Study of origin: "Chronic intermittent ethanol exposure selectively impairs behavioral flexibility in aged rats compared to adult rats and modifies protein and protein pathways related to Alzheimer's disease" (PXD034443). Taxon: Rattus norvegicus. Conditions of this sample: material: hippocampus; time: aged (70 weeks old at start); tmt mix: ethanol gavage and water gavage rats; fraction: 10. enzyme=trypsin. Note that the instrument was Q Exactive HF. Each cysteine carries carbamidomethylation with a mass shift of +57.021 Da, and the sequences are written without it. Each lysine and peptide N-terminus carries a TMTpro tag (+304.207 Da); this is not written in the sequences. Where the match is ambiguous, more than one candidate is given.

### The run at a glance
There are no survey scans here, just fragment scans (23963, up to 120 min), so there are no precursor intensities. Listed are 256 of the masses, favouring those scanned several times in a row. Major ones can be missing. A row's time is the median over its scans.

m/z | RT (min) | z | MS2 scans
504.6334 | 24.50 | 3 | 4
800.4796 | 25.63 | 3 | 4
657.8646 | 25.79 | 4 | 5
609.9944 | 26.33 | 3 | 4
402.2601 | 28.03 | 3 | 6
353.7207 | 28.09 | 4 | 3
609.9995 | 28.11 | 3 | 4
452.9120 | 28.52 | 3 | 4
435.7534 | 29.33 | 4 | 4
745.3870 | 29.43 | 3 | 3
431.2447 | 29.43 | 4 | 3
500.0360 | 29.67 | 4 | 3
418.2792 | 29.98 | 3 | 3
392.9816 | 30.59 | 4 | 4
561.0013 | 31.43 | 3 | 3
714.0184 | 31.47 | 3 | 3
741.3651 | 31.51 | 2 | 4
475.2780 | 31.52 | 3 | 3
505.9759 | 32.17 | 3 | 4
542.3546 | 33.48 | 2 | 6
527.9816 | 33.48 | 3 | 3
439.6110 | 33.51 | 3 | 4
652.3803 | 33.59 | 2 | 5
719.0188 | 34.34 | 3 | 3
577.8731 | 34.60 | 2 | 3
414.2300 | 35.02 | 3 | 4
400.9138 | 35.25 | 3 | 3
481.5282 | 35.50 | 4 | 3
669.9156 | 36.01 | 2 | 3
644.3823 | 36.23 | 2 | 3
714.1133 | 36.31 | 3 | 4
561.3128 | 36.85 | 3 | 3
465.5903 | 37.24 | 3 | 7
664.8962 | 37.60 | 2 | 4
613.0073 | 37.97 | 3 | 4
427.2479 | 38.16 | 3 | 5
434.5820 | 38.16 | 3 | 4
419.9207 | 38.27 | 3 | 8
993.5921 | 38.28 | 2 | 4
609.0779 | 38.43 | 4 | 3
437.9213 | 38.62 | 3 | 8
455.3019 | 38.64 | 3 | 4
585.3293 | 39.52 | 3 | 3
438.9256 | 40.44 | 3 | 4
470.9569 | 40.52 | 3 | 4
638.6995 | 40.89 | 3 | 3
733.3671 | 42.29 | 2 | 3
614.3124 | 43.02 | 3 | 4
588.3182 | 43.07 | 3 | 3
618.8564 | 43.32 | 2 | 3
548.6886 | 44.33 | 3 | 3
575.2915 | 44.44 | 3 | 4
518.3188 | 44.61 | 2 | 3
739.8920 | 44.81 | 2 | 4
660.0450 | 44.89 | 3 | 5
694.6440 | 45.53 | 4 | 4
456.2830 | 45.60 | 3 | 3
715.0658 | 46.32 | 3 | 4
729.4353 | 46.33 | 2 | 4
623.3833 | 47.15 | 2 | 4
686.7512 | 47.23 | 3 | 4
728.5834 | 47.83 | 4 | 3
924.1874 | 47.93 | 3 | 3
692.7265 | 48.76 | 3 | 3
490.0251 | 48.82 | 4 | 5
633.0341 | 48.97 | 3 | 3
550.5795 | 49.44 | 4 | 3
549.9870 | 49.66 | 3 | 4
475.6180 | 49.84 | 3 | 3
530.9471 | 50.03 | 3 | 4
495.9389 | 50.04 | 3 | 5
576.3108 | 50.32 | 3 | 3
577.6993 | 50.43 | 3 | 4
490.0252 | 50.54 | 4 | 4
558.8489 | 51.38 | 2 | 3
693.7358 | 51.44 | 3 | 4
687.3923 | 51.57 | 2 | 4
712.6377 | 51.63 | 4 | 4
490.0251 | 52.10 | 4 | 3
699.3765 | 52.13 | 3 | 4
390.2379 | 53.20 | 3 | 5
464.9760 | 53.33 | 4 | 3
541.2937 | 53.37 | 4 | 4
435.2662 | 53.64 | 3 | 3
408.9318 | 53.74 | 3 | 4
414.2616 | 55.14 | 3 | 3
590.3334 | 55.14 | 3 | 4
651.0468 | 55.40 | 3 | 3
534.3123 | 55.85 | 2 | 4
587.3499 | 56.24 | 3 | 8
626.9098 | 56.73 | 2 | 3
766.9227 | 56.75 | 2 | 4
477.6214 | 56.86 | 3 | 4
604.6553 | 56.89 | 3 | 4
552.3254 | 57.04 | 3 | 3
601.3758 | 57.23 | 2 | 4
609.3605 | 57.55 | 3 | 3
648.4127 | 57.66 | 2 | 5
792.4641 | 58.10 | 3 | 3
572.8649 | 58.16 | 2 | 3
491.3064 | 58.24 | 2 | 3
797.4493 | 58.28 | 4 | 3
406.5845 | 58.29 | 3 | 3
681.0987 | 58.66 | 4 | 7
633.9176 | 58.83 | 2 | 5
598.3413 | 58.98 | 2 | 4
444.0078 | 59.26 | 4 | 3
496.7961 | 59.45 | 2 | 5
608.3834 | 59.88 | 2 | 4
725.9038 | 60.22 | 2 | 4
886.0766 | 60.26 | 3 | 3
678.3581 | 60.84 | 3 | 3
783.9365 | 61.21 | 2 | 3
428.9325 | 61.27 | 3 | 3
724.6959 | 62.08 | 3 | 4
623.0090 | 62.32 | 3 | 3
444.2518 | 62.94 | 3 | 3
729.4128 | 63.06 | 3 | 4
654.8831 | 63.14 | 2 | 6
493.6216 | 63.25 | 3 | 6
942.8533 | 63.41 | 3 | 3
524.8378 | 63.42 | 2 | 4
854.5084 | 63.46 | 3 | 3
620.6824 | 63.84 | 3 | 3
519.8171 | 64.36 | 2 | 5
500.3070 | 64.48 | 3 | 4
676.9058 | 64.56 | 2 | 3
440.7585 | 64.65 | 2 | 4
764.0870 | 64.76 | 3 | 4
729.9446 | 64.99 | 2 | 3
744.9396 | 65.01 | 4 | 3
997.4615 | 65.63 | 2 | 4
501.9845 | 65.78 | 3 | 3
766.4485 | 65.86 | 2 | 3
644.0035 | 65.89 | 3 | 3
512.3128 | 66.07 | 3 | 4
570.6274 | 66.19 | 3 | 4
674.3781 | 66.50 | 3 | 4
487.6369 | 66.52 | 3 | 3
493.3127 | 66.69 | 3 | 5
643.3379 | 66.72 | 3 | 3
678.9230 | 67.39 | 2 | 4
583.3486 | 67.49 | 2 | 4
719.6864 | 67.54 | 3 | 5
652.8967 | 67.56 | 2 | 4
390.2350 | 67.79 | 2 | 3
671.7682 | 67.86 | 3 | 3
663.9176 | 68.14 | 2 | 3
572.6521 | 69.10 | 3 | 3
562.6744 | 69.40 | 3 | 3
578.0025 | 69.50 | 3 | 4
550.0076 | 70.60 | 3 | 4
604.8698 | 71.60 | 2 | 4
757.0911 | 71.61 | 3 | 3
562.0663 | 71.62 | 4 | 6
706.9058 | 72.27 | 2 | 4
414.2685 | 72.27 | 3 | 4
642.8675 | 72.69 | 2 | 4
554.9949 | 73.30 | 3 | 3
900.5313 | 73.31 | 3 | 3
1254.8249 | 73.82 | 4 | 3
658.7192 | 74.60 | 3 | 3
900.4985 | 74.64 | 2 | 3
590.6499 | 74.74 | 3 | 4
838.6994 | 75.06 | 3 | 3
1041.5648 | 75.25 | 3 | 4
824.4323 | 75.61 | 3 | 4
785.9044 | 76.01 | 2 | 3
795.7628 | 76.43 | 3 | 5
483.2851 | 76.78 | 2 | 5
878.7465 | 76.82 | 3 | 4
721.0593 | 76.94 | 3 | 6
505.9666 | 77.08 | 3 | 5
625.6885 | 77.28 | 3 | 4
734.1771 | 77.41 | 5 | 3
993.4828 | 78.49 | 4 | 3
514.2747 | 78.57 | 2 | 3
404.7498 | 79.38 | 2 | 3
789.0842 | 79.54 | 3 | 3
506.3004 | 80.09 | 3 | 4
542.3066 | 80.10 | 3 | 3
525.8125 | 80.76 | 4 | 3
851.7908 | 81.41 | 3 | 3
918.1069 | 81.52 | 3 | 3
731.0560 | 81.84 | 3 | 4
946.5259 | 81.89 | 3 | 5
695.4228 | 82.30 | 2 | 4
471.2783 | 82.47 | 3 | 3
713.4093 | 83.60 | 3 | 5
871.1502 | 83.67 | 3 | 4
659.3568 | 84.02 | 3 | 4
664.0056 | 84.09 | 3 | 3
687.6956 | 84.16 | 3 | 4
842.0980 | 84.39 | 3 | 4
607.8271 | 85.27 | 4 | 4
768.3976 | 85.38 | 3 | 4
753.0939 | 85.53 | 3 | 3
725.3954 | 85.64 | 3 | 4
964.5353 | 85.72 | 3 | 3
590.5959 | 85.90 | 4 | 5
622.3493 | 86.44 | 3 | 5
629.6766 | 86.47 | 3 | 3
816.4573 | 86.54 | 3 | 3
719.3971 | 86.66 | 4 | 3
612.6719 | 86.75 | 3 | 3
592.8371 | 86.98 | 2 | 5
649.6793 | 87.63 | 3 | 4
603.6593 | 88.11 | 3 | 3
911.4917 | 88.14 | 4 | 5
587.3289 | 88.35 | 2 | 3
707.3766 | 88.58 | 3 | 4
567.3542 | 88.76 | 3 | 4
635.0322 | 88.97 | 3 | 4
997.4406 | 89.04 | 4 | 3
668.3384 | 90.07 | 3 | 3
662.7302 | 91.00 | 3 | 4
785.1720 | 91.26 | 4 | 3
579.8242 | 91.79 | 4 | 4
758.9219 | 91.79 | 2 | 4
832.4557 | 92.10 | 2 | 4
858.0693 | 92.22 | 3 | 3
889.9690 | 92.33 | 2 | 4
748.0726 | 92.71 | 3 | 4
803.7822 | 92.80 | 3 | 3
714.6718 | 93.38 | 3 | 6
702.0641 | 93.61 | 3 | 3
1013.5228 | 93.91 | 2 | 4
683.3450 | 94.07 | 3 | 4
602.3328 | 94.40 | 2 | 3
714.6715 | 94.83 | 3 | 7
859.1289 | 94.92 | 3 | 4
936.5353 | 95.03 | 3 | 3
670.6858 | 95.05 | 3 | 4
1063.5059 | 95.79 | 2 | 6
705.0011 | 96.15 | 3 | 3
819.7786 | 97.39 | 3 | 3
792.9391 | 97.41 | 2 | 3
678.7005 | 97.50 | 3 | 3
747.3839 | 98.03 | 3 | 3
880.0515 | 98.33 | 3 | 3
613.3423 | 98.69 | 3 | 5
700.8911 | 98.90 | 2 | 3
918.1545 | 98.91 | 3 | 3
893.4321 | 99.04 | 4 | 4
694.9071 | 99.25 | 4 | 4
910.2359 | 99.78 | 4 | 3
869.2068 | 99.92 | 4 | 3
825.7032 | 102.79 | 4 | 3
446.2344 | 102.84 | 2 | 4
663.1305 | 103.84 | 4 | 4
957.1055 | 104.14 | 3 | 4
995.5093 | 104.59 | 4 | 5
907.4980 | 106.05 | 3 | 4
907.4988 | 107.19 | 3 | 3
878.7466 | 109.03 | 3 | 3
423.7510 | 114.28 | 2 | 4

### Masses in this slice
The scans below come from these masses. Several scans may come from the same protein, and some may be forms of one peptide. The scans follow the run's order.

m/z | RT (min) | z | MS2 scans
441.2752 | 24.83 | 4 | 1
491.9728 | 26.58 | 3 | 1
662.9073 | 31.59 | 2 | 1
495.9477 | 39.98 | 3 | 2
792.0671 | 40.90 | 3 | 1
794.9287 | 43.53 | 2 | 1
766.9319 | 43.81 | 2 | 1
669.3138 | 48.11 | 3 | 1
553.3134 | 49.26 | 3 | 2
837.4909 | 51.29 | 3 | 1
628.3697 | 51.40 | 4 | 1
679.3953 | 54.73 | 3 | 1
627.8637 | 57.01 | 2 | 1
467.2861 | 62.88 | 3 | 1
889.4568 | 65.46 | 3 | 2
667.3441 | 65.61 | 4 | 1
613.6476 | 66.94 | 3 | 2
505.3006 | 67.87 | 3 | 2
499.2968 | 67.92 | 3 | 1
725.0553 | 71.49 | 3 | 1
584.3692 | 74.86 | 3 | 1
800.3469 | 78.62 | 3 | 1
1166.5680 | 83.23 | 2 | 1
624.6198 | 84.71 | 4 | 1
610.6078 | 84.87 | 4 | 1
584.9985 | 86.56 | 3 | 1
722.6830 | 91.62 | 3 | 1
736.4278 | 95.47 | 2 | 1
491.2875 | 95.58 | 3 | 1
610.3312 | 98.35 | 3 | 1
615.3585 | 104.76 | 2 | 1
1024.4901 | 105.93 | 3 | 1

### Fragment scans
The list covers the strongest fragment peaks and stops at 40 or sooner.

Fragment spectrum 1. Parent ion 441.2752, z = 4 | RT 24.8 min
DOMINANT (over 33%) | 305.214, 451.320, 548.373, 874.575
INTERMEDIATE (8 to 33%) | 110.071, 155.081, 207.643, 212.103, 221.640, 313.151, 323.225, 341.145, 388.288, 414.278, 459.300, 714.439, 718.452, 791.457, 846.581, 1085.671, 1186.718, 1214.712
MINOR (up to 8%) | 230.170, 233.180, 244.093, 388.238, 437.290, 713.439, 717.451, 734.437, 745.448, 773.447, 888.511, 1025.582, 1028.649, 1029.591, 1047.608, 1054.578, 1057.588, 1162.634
Suggested sequence: HKPGGEPK, 0.99
Annotated peaks: 451.320 is y1, 548.373 is y2, 734.437 is y4, 791.457 is y5, 888.511 is y6, 221.640 is b1++, 874.575 is b2, 1028.649 is b4, 1085.671 is b5, 1214.712 is b6, 773.447 is y5-H2O, 414.278 is a1, 846.581 is a2, 1186.718 is a6, 155.081 is int PG, 212.103 is int PGG, 244.093 is int GGE, 341.145 is int PGGE, 110.071 is H immonium, 305.214 is cleaved tag

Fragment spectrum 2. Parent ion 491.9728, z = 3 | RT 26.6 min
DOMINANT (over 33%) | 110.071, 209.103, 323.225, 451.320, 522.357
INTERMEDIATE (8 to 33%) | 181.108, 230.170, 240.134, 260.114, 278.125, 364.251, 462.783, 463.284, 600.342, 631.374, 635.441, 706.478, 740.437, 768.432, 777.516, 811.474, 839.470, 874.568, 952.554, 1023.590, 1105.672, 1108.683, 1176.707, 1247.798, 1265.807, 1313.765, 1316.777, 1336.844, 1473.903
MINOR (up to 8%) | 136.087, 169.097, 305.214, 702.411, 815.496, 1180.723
Suggested sequence: HASPAALAK, 0.99
Annotated peaks: 451.320 is y1, 522.357 is y2, 635.441 is y3, 706.478 is y4, 777.516 is y5, 874.568 is y6, 600.342 is b3, 768.432 is b5, 839.470 is b6, 952.554 is b7, 1023.590 is b8, 740.437 is a5, 811.474 is a6, 1473.903 is prec, 169.097 is int PA, 240.134 is int PAA, 110.071 is H immonium, 305.214 is cleaved tag

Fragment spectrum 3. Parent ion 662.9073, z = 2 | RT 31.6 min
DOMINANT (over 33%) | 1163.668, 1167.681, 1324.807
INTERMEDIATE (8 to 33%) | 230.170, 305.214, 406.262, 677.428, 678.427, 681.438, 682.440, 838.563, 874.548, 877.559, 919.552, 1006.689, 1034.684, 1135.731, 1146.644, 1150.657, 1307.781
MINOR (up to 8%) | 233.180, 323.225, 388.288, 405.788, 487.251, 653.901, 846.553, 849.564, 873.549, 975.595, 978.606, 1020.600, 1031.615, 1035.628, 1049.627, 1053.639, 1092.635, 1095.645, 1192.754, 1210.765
Suggested sequence: TKPVTGN, 0.98
Annotated peaks: 487.251 is y5, 919.552 is y6, 406.262 is b1, 838.563 is b2, 1034.684 is b4, 1135.731 is b5, 1192.754 is b6, 1006.689 is a4, 653.901 is prec-H2O++, 1324.807 is prec, 305.214 is cleaved tag

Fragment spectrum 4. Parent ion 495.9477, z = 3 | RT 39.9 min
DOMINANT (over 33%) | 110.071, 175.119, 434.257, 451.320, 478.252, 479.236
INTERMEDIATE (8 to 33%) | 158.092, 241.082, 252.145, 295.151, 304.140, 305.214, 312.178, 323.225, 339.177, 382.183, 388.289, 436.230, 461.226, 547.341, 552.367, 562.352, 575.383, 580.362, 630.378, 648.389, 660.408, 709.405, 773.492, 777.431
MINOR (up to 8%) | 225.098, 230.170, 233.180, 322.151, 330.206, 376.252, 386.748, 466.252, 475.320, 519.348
Suggested sequence: ELTEEEK, 0.99
Annotated peaks: 451.320 is y1, 580.362 is y2, 709.405 is y3, 434.257 is b1, 547.341 is b2, 648.389 is b3, 777.431 is b4, 562.352 is y2-H2O, 630.378 is b3-H2O, 519.348 is a2, 305.214 is cleaved tag

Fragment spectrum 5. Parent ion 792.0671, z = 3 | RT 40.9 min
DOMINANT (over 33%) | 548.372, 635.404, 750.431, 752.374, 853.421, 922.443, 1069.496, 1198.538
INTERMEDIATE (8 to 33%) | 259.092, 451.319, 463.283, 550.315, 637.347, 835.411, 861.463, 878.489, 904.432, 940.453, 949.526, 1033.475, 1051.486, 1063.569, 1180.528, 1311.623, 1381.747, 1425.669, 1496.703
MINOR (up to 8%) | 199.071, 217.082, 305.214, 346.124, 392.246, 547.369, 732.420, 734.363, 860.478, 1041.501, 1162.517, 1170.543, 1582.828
Suggested sequence: SASSDTSEELNAQDSPK, 0.99
Annotated peaks: 451.319 is y1, 548.372 is y2, 635.404 is y3, 750.431 is y4, 878.489 is y5, 949.526 is y6, 1063.569 is y7, 392.246 is b1, 463.283 is b2, 550.315 is b3, 637.347 is b4, 752.374 is b5, 853.421 is b6, 940.453 is b7, 1069.496 is b8, 1198.538 is b9, 1311.623 is b10, 1425.669 is b11, 1496.703 is b12, 732.420 is y4-H2O, 860.478 is y5-H2O, 861.463 is y5-NH3, 904.432 is y14-NH3++, 734.363 is b5-H2O, 835.411 is b6-H2O, 922.443 is b7-H2O, 1051.486 is b8-H2O, 1180.528 is b9-H2O, 1041.501 is a8, 1170.543 is a9, 199.071 is int DT-H2O, 217.082 is int DT, 259.092 is int EE, 346.124 is int SEE, 305.214 is cleaved tag

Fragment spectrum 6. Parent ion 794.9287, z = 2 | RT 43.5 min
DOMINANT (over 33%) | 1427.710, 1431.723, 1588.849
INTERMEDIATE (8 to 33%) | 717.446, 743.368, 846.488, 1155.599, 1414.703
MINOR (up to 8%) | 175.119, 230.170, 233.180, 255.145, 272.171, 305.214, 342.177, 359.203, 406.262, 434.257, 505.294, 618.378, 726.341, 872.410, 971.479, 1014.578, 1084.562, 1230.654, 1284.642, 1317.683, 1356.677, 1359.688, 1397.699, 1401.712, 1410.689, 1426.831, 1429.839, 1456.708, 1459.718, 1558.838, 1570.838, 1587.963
Suggested sequence: EALVEPASESPR, 0.99
Annotated peaks: 175.119 is y1, 272.171 is y2, 359.203 is y3, 743.368 is y7, 872.410 is y8, 971.479 is y9, 1084.562 is y10, 1155.599 is y11, 434.257 is b1, 505.294 is b2, 618.378 is b3, 717.446 is b4, 846.488 is b5, 1014.578 is b7, 1230.654 is b9, 1317.683 is b10, 255.145 is y2-NH3, 342.177 is y3-NH3, 726.341 is y7-NH3, 406.262 is a1, 1588.849 is prec, 305.214 is cleaved tag

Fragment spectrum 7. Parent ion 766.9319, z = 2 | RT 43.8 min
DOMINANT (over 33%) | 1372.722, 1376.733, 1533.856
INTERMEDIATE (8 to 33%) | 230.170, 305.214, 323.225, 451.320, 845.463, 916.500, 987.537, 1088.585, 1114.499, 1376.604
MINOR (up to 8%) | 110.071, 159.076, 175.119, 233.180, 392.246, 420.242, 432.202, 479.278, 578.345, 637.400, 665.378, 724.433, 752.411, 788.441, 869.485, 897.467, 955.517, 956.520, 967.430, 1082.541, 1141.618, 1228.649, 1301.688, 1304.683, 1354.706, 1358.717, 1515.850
Suggested sequence: SSVSSGSWK, 0.90
Annotated peaks: 451.320 is y1, 637.400 is y2, 724.433 is y3, 955.517 is y6, 1141.618 is y8, 392.246 is b1, 479.278 is b2, 578.345 is b3, 665.378 is b4, 752.411 is b5, 1082.541 is b8, 305.214 is cleaved tag

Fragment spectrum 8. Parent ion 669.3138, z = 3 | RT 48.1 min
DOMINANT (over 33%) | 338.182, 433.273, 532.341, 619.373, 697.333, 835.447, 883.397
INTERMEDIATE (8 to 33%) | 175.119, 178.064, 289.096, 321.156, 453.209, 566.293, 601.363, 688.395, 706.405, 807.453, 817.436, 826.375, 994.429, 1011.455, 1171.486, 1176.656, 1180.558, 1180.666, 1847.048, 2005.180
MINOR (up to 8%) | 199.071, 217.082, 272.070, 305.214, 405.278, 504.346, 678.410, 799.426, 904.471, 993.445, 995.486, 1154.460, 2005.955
Suggested sequence: QVSSECQGEMLDYR, 0.99
Annotated peaks: 175.119 is y1, 338.182 is y2, 453.209 is y3, 566.293 is y4, 697.333 is y5, 826.375 is y6, 883.397 is y7, 1011.455 is y8, 1171.486 is y9, 433.273 is b1, 532.341 is b2, 619.373 is b3, 706.405 is b4, 835.447 is b5, 995.486 is b6, 1180.558 is b8, 321.156 is y2-NH3, 993.445 is y8-H2O, 994.429 is y8-NH3, 1154.460 is y9-NH3, 601.363 is b3-H2O, 688.395 is b4-H2O, 817.436 is b5-H2O, 405.278 is a1, 504.346 is a2, 678.410 is a4, 807.453 is a5, 199.071 is int SE-H2O, 217.082 is int SE, 289.096 is int CQ, 305.214 is cleaved tag

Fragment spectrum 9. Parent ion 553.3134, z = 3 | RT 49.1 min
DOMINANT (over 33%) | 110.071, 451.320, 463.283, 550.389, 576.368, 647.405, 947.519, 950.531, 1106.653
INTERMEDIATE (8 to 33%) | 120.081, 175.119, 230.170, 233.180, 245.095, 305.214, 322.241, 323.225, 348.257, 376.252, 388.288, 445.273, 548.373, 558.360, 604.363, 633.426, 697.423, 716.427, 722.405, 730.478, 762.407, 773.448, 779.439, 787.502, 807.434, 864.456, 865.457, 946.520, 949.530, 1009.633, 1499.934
Suggested sequence: ASLACGPM(ox)VK, 0.99
Annotated peaks: 451.320 is y1, 550.389 is y2, 697.423 is y3, 376.252 is b1, 463.283 is b2, 576.368 is b3, 647.405 is b4, 807.434 is b5, 864.456 is b6, 633.426 is y3-CH4SO, 730.478 is y4-CH4SO, 787.502 is y5-CH4SO, 445.273 is b2-H2O, 558.360 is b3-H2O, 348.257 is a1, 548.373 is a3, 779.439 is a5, 245.095 is int PM(ox), 305.214 is cleaved tag

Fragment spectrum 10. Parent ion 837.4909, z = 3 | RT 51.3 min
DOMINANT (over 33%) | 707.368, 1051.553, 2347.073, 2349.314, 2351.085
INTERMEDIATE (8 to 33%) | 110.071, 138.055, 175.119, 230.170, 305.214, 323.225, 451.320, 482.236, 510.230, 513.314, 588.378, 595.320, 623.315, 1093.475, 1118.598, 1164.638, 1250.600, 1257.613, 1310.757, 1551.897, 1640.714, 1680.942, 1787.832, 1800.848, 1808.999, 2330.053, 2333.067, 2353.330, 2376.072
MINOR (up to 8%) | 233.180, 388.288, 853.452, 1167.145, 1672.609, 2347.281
Suggested sequence: KVMSQEIQEQLHK, 0.60 / AHVLYFKNGNLTRGVGR, 0.05
The fragments do not clearly separate these candidates.
Annotated peaks (top candidate): 451.320 is y1, 588.378 is y2, 1310.757 is y8-H2O, 110.071 is H immonium, 305.214 is cleaved tag

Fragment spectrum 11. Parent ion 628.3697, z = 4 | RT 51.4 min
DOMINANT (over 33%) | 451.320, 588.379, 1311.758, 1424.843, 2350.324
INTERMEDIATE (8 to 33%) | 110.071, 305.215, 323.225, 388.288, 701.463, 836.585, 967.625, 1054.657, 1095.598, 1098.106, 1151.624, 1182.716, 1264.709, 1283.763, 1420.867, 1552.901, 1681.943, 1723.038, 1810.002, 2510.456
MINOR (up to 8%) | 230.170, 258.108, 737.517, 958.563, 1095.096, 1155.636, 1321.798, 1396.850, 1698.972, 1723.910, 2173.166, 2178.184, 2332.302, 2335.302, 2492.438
Suggested sequence: KVMSQEIQEQLHK, 0.99
Annotated peaks: 451.320 is y1, 588.379 is y2, 701.463 is y3, 958.563 is y5, 737.517 is b1, 836.585 is b2, 967.625 is b3, 1054.657 is b4, 1182.716 is b5, 1311.758 is b6, 1424.843 is b7, 1552.901 is b8, 1681.943 is b9, 1810.002 is b10, 1283.763 is a6, 1396.850 is a7, 2510.456 is prec, 258.108 is int QE, 110.071 is H immonium, 305.215 is cleaved tag

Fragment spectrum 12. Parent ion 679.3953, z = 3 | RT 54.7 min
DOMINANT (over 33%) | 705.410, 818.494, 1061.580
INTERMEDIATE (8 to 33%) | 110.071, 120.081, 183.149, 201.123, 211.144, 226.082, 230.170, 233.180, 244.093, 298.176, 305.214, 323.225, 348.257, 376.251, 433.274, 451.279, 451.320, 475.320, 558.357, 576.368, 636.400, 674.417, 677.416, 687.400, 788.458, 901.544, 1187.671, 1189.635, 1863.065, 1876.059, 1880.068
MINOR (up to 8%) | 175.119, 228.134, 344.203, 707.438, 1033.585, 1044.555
Suggested sequence: QLQNISQAAAAGGAK, 0.99
Annotated peaks: 451.320 is y1, 636.400 is y4, 707.438 is y5, 433.274 is b1, 674.417 is b3, 788.458 is b4, 901.544 is b5, 1187.671 is b8, 305.214 is cleaved tag

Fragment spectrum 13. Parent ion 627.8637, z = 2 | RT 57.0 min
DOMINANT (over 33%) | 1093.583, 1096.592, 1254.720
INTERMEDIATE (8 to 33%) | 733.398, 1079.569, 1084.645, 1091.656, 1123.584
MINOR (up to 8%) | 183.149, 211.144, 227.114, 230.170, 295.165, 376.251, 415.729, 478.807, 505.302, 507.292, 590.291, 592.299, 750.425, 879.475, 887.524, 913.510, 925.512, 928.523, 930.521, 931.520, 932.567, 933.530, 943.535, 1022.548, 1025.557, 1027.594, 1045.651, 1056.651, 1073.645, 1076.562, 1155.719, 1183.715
Suggested sequence: AMSRPILY, 0.70
Annotated peaks: 295.165 is y2, 505.302 is y4, 879.475 is y7, 376.251 is b1, 507.292 is b2, 750.425 is b4, 1073.645 is b7, 733.398 is b4-NH3, 415.729 is b5-NH3++, 943.535 is b6-NH3, 1045.651 is a7, 1254.720 is prec

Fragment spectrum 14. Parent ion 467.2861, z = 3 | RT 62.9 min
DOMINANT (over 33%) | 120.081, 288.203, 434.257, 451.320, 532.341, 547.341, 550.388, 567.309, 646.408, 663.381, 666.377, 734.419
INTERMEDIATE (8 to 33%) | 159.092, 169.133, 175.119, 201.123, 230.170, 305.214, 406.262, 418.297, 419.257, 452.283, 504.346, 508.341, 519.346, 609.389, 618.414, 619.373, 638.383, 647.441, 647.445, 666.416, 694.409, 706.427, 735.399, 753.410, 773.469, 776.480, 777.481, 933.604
Suggested sequence: FDVSPVK, 0.99
Annotated peaks: 451.320 is y1, 550.388 is y2, 647.441 is y3, 452.283 is b1, 567.309 is b2, 666.377 is b3, 753.410 is b4, 735.399 is b4-H2O, 638.383 is a3, 120.081 is F immonium, 305.214 is cleaved tag

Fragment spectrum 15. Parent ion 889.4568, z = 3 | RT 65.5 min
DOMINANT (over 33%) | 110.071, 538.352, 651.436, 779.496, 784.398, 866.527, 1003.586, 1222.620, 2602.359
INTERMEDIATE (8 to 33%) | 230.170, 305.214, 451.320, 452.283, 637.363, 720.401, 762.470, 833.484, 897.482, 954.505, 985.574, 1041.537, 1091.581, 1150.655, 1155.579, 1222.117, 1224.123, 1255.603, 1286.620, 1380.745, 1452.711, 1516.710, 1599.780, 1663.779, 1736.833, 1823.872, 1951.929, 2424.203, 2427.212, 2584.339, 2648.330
Suggested sequence: FGQM(ox)LGSNMTEFHSQISK, 0.99
Annotated peaks: 451.320 is y1, 538.352 is y2, 651.436 is y3, 779.496 is y4, 866.527 is y5, 1003.586 is y6, 1150.655 is y7, 1380.745 is y9, 452.283 is b1, 637.363 is b3, 784.398 is b4, 897.482 is b5, 954.505 is b6, 1041.537 is b7, 1155.579 is b8, 1286.620 is b9, 1516.710 is b11, 1663.779 is b12, 762.470 is y4-NH3, 985.574 is y6-H2O, 720.401 is b4-CH4SO, 833.484 is b5-CH4SO, 1091.581 is b8-CH4SO, 1222.620 is b9-CH4SO, 1452.711 is b11-CH4SO, 1599.780 is b12-CH4SO, 1736.833 is b13-CH4SO, 1823.872 is b14-CH4SO, 1951.929 is b15-CH4SO, 110.071 is H immonium, 305.214 is cleaved tag

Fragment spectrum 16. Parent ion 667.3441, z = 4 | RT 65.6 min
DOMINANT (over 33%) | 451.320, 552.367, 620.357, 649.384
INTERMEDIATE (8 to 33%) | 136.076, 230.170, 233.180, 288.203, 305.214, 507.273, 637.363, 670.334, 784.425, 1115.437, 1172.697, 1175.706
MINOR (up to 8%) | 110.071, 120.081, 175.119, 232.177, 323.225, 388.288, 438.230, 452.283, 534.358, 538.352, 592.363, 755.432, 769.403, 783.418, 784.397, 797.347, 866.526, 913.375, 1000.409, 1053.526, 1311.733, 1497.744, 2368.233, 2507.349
Same neutral mass as scan 15, at another charge and at about the same time. The peaks in common include that scan's b1, b3, b4, y1, y2 and y5.
Suggested sequence: FGQM(ox)LGSNMTEFHSQISK, 0.90
Annotated peaks: 451.320 is y1, 538.352 is y2, 866.526 is y5, 452.283 is b1, 637.363 is b3, 784.397 is b4, 110.071 is H immonium, 120.081 is F immonium, 305.214 is cleaved tag

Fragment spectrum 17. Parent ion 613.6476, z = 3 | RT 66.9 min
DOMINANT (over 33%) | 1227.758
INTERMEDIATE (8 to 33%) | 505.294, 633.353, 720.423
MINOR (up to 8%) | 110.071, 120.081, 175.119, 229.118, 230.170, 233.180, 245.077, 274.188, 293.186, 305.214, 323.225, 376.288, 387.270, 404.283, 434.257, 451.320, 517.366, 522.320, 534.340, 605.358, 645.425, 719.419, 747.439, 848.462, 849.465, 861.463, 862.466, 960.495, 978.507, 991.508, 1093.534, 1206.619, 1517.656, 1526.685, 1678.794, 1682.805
Suggested sequence: unidentified
A peptide near this m/z would explain some peaks: EAQLDEEGQFLVR, 3+, precursor 613.33. Ions: 175.119 is y1, 274.188 is y2, 387.270 is y3, 505.294 is b2, 534.340 is y4, 633.353 is b3, 719.419 is y6, 848.462 is y7, 861.463 is b5

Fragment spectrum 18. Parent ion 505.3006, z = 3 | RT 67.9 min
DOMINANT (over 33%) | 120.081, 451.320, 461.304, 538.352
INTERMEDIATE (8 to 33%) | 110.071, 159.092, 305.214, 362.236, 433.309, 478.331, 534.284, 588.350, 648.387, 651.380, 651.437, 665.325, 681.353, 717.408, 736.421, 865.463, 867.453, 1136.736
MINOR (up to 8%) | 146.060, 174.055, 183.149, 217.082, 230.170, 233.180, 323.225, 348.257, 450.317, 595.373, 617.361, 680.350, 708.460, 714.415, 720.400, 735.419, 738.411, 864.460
Suggested sequence: GVWSELSK, 0.99
Annotated peaks: 451.320 is y1, 538.352 is y2, 651.437 is y3, 362.236 is b1, 461.304 is b2, 433.309 is a2, 217.082 is int SE, 159.092 is W immonium, 305.214 is cleaved tag

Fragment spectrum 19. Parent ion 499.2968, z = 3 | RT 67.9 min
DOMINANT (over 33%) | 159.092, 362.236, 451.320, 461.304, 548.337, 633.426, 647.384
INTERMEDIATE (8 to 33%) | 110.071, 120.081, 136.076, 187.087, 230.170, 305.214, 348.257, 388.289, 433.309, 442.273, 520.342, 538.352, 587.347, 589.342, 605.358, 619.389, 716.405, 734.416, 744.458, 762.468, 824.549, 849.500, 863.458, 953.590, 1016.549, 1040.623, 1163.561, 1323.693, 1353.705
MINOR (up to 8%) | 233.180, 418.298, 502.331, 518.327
Compared with scan 18, this peptide measures about 18.01 Da lighter. The peaks in common include scan 18's b1, b2 and y1. Shifted by that mass: scan 18's y2 to 520.342, y3 to 633.426.
Suggested sequence: GVWSELS(-h2o)K, 0.90
Annotated peaks: 451.320 is y1, 520.342 is y2, 633.426 is y3, 762.468 is y4, 849.500 is y5, 362.236 is b1, 461.304 is b2, 647.384 is b3, 734.416 is b4, 863.458 is b5, 502.331 is y2-H2O, 744.458 is y4-H2O, 716.405 is b4-H2O, 433.309 is a2, 619.389 is a3, 159.092 is W immonium, 305.214 is cleaved tag

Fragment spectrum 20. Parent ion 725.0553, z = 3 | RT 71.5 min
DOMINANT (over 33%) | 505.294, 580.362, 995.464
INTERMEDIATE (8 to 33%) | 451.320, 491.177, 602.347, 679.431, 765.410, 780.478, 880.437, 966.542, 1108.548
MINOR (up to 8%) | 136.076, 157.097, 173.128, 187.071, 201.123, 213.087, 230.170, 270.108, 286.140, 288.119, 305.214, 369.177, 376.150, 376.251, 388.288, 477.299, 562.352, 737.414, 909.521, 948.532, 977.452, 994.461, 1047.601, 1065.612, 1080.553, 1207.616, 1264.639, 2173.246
Suggested sequence: AEPYDDIVGETVEK, 0.99
Annotated peaks: 451.320 is y1, 580.362 is y2, 679.431 is y3, 780.478 is y4, 909.521 is y5, 966.542 is y6, 1065.612 is y7, 376.251 is b1, 505.294 is b2, 602.347 is b3, 765.410 is b4, 880.437 is b5, 995.464 is b6, 1108.548 is b7, 1207.616 is b8, 1264.639 is b9, 562.352 is y2-H2O, 948.532 is y6-H2O, 1047.601 is y7-H2O, 977.452 is b6-H2O, 477.299 is a2, 737.414 is a4, 1080.553 is a7, 157.097 is int VG, 173.128 is int TV-CO, 187.071 is int GE, 201.123 is int TV, 270.108 is int GET-H2O, 286.140 is int VGE, 288.119 is int GET, 376.150 is int PYD, 491.177 is int PYDD, 136.076 is Y immonium, 305.214 is cleaved tag

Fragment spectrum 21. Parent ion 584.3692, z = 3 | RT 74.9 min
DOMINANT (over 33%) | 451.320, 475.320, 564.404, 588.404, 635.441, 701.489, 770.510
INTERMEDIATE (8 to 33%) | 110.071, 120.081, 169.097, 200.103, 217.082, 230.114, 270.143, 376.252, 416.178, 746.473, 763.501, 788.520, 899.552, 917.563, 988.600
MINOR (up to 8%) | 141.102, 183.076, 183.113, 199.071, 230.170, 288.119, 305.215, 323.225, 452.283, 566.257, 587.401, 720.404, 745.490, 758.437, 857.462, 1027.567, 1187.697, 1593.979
Suggested sequence: AVLISEAQAIK, 0.99
Annotated peaks: 451.320 is y1, 564.404 is y2, 635.441 is y3, 763.501 is y4, 376.252 is b1, 475.320 is b2, 588.404 is b3, 701.489 is b4, 788.520 is b5, 917.563 is b6, 988.600 is b7, 1187.697 is b9, 745.490 is y4-H2O, 746.473 is y4-NH3, 770.510 is b5-H2O, 899.552 is b6-H2O, 199.071 is int SE-H2O, 200.103 is int AQ, 217.082 is int SE, 288.119 is int SEA, 416.178 is int SEAQ, 305.215 is cleaved tag

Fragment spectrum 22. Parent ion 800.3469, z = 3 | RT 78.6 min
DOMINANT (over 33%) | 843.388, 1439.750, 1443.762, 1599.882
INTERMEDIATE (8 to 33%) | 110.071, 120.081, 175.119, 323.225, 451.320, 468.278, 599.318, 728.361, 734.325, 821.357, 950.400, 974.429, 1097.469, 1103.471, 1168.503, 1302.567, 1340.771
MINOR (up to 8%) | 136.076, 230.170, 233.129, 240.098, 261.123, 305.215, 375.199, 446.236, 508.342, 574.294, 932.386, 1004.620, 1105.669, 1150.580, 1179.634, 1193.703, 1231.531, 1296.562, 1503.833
Suggested sequence: YMEDMEQAFESCQAAER, 0.99
Annotated peaks: 175.119 is y1, 375.199 is y3, 446.236 is y4, 574.294 is y5, 734.325 is y6, 821.357 is y7, 950.400 is y8, 1097.469 is y9, 1168.503 is y10, 1296.562 is y11, 468.278 is b1, 599.318 is b2, 728.361 is b3, 843.388 is b4, 974.429 is b5, 1103.471 is b6, 1231.531 is b7, 1302.567 is b8, 932.386 is y8-H2O, 120.081 is F immonium, 136.076 is Y immonium, 305.215 is cleaved tag

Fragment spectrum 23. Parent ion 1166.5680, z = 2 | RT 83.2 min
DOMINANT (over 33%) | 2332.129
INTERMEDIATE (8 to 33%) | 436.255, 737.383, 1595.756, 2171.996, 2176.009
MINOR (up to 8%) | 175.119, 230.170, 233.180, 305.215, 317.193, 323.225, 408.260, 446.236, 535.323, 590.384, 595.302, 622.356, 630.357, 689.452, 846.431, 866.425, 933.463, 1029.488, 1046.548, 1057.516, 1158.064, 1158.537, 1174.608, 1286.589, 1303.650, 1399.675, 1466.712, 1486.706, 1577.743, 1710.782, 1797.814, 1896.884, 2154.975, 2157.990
Suggested sequence: MVSDEYEQLSSEALEAAR, 0.99
Annotated peaks: 175.119 is y1, 317.193 is y3, 446.236 is y4, 630.357 is y6, 846.431 is y8, 933.463 is y9, 1046.548 is y10, 1174.608 is y11, 1303.650 is y12, 1466.712 is y13, 1595.756 is y14, 1710.782 is y15, 1797.814 is y16, 1896.884 is y17, 436.255 is b1, 535.323 is b2, 622.356 is b3, 737.383 is b4, 866.425 is b5, 1029.488 is b6, 1158.537 is b7, 1286.589 is b8, 1399.675 is b9, 1486.706 is b10, 1577.743 is y14-H2O, 408.260 is a1, 1158.064 is prec-NH3++, 2332.129 is prec, 305.215 is cleaved tag

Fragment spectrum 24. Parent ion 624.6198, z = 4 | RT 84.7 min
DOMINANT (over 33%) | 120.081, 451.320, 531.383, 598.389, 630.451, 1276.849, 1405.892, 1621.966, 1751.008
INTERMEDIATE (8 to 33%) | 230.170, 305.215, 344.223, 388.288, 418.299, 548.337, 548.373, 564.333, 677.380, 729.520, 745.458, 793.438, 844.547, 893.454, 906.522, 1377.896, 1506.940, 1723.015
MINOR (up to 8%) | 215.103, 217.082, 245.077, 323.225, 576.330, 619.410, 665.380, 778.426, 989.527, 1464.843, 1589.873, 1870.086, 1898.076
Suggested sequence: LLVVDKETDEFFK, 0.99
Annotated peaks: 451.320 is y1, 598.389 is y2, 745.458 is y3, 989.527 is y5, 418.299 is b1, 531.383 is b2, 630.451 is b3, 729.520 is b4, 844.547 is b5, 1276.849 is b6, 1405.892 is b7, 1506.940 is b8, 1621.966 is b9, 1751.008 is b10, 1898.076 is b11, 1377.896 is a7, 1723.015 is a10, 1870.086 is a11, 215.103 is int VD, 217.082 is int TD, 245.077 is int DE, 548.337 is int DK, 677.380 is int DKE, 778.426 is int DKET, 120.081 is F immonium, 305.215 is cleaved tag

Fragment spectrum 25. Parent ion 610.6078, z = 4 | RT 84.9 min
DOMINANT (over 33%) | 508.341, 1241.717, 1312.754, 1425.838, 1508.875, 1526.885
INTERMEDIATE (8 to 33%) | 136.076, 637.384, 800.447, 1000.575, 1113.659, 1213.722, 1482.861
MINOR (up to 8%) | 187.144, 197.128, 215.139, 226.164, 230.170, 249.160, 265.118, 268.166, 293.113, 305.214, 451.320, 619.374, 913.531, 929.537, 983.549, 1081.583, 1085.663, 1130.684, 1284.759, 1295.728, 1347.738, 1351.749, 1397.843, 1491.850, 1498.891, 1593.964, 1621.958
Suggested sequence: LRPEEALQALTIYEGK, 0.99
Annotated peaks: 451.320 is y1, 226.164 is y1++, 508.341 is y2, 637.384 is y3, 800.447 is y4, 913.531 is y5, 929.537 is b5, 1000.575 is b6, 1113.659 is b7, 1241.717 is b8, 1312.754 is b9, 1425.838 is b10, 1526.885 is b11, 619.374 is y3-H2O, 983.549 is b6-NH3, 1295.728 is b9-NH3, 1508.875 is b11-H2O, 1621.958 is b12-H2O, 1085.663 is a7, 1213.722 is a8, 1284.759 is a9, 1397.843 is a10, 1498.891 is a11, 187.144 is int LT-CO, 197.128 is int LT-H2O, 215.139 is int LT, 265.118 is int YE-CO, 293.113 is int YE, 136.076 is Y immonium, 305.214 is cleaved tag

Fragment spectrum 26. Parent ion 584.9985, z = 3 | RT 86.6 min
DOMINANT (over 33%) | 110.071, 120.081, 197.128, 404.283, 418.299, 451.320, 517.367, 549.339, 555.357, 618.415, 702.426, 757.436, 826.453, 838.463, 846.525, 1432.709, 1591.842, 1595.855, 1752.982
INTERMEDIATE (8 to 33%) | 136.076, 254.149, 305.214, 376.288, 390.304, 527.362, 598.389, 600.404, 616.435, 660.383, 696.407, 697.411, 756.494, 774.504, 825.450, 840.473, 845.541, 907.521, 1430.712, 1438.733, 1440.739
Suggested sequence: IMFEVQDLK, carrying a sodium ion in place of a proton (+21.982 Da) at an undetermined site, 0.70
Annotated peaks: 451.320 is y1, 418.299 is b1, 549.339 is b2, 696.407 is b3, 825.450 is b4, 390.304 is a1, 1752.982 is prec, 120.081 is F immonium, 305.214 is cleaved tag

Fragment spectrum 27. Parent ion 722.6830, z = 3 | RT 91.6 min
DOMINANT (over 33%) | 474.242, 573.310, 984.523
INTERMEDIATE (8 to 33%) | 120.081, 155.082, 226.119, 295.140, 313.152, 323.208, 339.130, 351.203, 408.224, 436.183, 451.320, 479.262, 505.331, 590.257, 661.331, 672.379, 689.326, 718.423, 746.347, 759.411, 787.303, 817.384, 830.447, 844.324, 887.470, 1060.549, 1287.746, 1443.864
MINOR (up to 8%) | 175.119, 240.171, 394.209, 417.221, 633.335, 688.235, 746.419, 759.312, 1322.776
Suggested sequence: unassigned

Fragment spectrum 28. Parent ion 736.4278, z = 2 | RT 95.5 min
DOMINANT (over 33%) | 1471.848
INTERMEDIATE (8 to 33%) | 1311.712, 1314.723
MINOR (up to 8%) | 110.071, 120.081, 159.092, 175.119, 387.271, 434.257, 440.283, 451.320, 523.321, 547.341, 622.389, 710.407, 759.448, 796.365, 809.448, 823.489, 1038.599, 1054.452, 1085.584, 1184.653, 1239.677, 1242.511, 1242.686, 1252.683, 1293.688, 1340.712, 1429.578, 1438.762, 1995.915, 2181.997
Suggested sequence: ELYLFDVLR, 0.90
Annotated peaks: 175.119 is y1, 387.271 is y3, 1038.599 is y8, 434.257 is b1, 547.341 is b2, 710.407 is b3, 823.489 is b4, 1085.584 is b6, 1184.653 is b7, 1471.848 is prec, 120.081 is F immonium

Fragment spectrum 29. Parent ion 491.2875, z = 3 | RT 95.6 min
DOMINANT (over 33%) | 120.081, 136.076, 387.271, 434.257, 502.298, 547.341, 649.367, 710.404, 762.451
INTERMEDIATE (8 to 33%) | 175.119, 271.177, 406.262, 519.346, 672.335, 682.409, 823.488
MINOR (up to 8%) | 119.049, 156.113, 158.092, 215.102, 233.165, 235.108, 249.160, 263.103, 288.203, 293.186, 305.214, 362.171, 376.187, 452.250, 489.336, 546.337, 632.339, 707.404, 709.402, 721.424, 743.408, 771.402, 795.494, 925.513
Same neutral mass as scan 28, at another charge and at about the same time. Recurring here: that scan's b1, b2, b3, b4, y1 and y3.
Suggested sequence: ELYLFDVLR, 0.99
Annotated peaks: 175.119 is y1, 288.203 is y2, 387.271 is y3, 502.298 is y4, 649.367 is y5, 762.451 is y6, 925.513 is y7, 434.257 is b1, 547.341 is b2, 710.404 is b3, 823.488 is b4, 158.092 is y1-NH3, 271.177 is y2-NH3, 632.339 is y5-NH3, 406.262 is a1, 519.346 is a2, 682.409 is a3, 795.494 is a4, 215.102 is int DV, 235.108 is int FD-CO, 263.103 is int FD, 362.171 is int FDV, 376.187 is int LFD, 120.081 is F immonium, 136.076 is Y immonium, 305.214 is cleaved tag

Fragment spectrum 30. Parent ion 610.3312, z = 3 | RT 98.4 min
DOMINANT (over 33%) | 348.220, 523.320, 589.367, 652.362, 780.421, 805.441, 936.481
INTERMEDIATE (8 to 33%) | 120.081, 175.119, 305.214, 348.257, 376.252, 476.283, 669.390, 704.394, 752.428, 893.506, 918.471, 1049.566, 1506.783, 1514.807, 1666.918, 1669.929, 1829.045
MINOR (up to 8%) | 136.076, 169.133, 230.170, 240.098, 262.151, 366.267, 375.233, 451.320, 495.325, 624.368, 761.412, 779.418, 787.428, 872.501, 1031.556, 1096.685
Suggested sequence: AFEQLMTDLTLSR, 0.99
Annotated peaks: 175.119 is y1, 262.151 is y2, 375.233 is y3, 476.283 is y4, 589.367 is y5, 704.394 is y6, 805.441 is y7, 936.481 is y8, 1049.566 is y9, 376.252 is b1, 523.320 is b2, 652.362 is b3, 780.421 is b4, 893.506 is b5, 787.428 is y7-H2O, 918.471 is y8-H2O, 1031.556 is y9-H2O, 348.257 is a1, 495.325 is a2, 624.368 is a3, 752.428 is a4, 120.081 is F immonium, 305.214 is cleaved tag

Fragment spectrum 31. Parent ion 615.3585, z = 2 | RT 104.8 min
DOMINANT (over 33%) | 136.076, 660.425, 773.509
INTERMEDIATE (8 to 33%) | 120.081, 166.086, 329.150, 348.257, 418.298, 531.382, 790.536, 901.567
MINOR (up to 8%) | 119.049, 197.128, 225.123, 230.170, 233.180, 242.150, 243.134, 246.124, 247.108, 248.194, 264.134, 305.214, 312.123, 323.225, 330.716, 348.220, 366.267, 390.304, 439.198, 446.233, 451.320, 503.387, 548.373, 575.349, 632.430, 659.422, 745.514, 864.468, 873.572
Suggested sequence: LLELQYF, 0.99
Annotated peaks: 166.086 is y1, 329.150 is y2, 418.298 is b1, 531.382 is b2, 660.425 is b3, 773.509 is b4, 901.567 is b5, 439.198 is y3-H2O, 390.304 is a1, 503.387 is a2, 632.430 is a3, 745.514 is a4, 873.572 is a5, 225.123 is int LE-H2O, 242.150 is int LQ, 243.134 is int LE, 120.081 is F immonium, 136.076 is Y immonium, 305.214 is cleaved tag

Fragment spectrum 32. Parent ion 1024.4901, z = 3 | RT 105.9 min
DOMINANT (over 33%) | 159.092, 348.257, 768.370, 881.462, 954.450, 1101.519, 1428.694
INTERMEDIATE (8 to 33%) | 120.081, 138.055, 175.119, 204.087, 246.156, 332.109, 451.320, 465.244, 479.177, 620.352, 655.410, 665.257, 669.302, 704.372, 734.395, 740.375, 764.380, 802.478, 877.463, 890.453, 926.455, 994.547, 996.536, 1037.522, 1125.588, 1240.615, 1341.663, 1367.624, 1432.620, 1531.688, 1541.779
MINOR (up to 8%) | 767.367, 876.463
Suggested sequence: CGMVWFSEDLLSTDMIFNNFLAR at M+1, 0.90
Annotated peaks: 175.119 is y1, 246.156 is y2, 620.352 is y5, 734.395 is y6, 881.462 is y7, 994.547 is y8, 1125.588 is y9, 1240.615 is y10, 1341.663 is y11, 1428.694 is y12, 1541.779 is y13, 465.244 is b1, 332.109 is int SED, 479.177 is int FSED, 120.081 is F immonium, 159.092 is W immonium

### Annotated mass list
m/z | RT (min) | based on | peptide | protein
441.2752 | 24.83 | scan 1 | HKPGGEPK | Dync1h1
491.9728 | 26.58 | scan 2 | HASPAALAK | Cpne4
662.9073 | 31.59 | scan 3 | TKPVTGN | Dync1h1
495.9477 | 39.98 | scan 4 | ELTEEEK | Dync1h1 (or a close relative)
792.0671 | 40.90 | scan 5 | SASSDTSEELNAQDSPK | Nherf1
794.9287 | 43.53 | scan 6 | EALVEPASESPR | Nherf1
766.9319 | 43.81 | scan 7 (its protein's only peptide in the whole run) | SSVSSGSWK | Champ1 (rests on one peptide)
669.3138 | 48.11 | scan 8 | QVSSECQGEMLDYR | Glg1
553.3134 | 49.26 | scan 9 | ASLACGPM(ox)VK | Dync1h1
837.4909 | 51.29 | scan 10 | KVMSQEIQEQLHK (uncertain) | Dync1h1, if the peptide is right
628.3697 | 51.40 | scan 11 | KVMSQEIQEQLHK | Dync1h1
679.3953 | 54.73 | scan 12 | QLQNISQAAAAGGAK | Dync1h1
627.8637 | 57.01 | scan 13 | AMSRPILY (uncertain) | Dync1h1, if the peptide is right
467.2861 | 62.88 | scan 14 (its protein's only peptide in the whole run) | FDVSPVK | Vps41 (rests on one peptide)
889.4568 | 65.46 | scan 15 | FGQM(ox)LGSNMTEFHSQISK | Dync1h1
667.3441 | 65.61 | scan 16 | FGQM(ox)LGSNMTEFHSQISK | Dync1h1
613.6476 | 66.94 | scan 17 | unknown | -
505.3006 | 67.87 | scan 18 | GVWSELSK | Dync1h1
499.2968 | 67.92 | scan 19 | GVWSELS(-h2o)K | Dync1h1
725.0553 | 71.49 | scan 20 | AEPYDDIVGETVEK | Map4
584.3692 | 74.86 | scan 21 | AVLISEAQAIK | Dync1h1
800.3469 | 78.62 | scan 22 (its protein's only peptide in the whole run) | YMEDMEQAFESCQAAER | Pacsin3 (rests on one peptide)
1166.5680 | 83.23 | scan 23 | MVSDEYEQLSSEALEAAR | Rpl10
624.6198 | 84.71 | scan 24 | LLVVDKETDEFFK | Nherf1
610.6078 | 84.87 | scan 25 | LRPEEALQALTIYEGK | Dync1h1
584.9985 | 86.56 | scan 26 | IMFEVQDLK + a sodium ion in place of a proton (+21.982 Da) (site open) (uncertain) | Dync1h1, if the peptide is right
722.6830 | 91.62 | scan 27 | unknown | -
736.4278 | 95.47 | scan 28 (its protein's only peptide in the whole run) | ELYLFDVLR | Asns (rests on one peptide)
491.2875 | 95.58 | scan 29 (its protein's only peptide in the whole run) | ELYLFDVLR | Asns (rests on one peptide)
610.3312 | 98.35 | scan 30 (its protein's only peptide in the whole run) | AFEQLMTDLTLSR | Crtc3 (rests on one peptide)
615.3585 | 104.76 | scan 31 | LLELQYF | Glg1
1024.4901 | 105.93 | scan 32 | CGMVWFSEDLLSTDMIFNNFLAR at M+1 | Dync1h1

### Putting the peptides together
- Scans 1, 3, 4, 9, 11, 12, 15, 16, 18, 19, 21, 25 and 32: 11 peptides of Cytoplasmic dynein 1 heavy chain 1 (Dync1h1, P38650). These scans cover residues 945-952, 1009-1015, 1129-1146, 1262-1284, 1329-1336, 2357-2379, 3252-3264, 3383-3392, 3450-3460 and 4486-4500 of its 4644 residues. 1 of the peptides could also come from a close relative. Scans 10, 13 and 26 may belong here too.
- Scans 5, 6 and 24: 3 peptides of Na(+)/H(+) exchange regulatory cofactor NHE-RF1 (Nherf1, Q9JJ19). These scans cover residues 225-237, 268-279 and 285-301 of its 356 residues.
- Scans 8 and 31: 2 peptides of Golgi apparatus protein 1 (Glg1, Q62638). These scans cover residues 406-419 and 538-544 of its 1171 residues.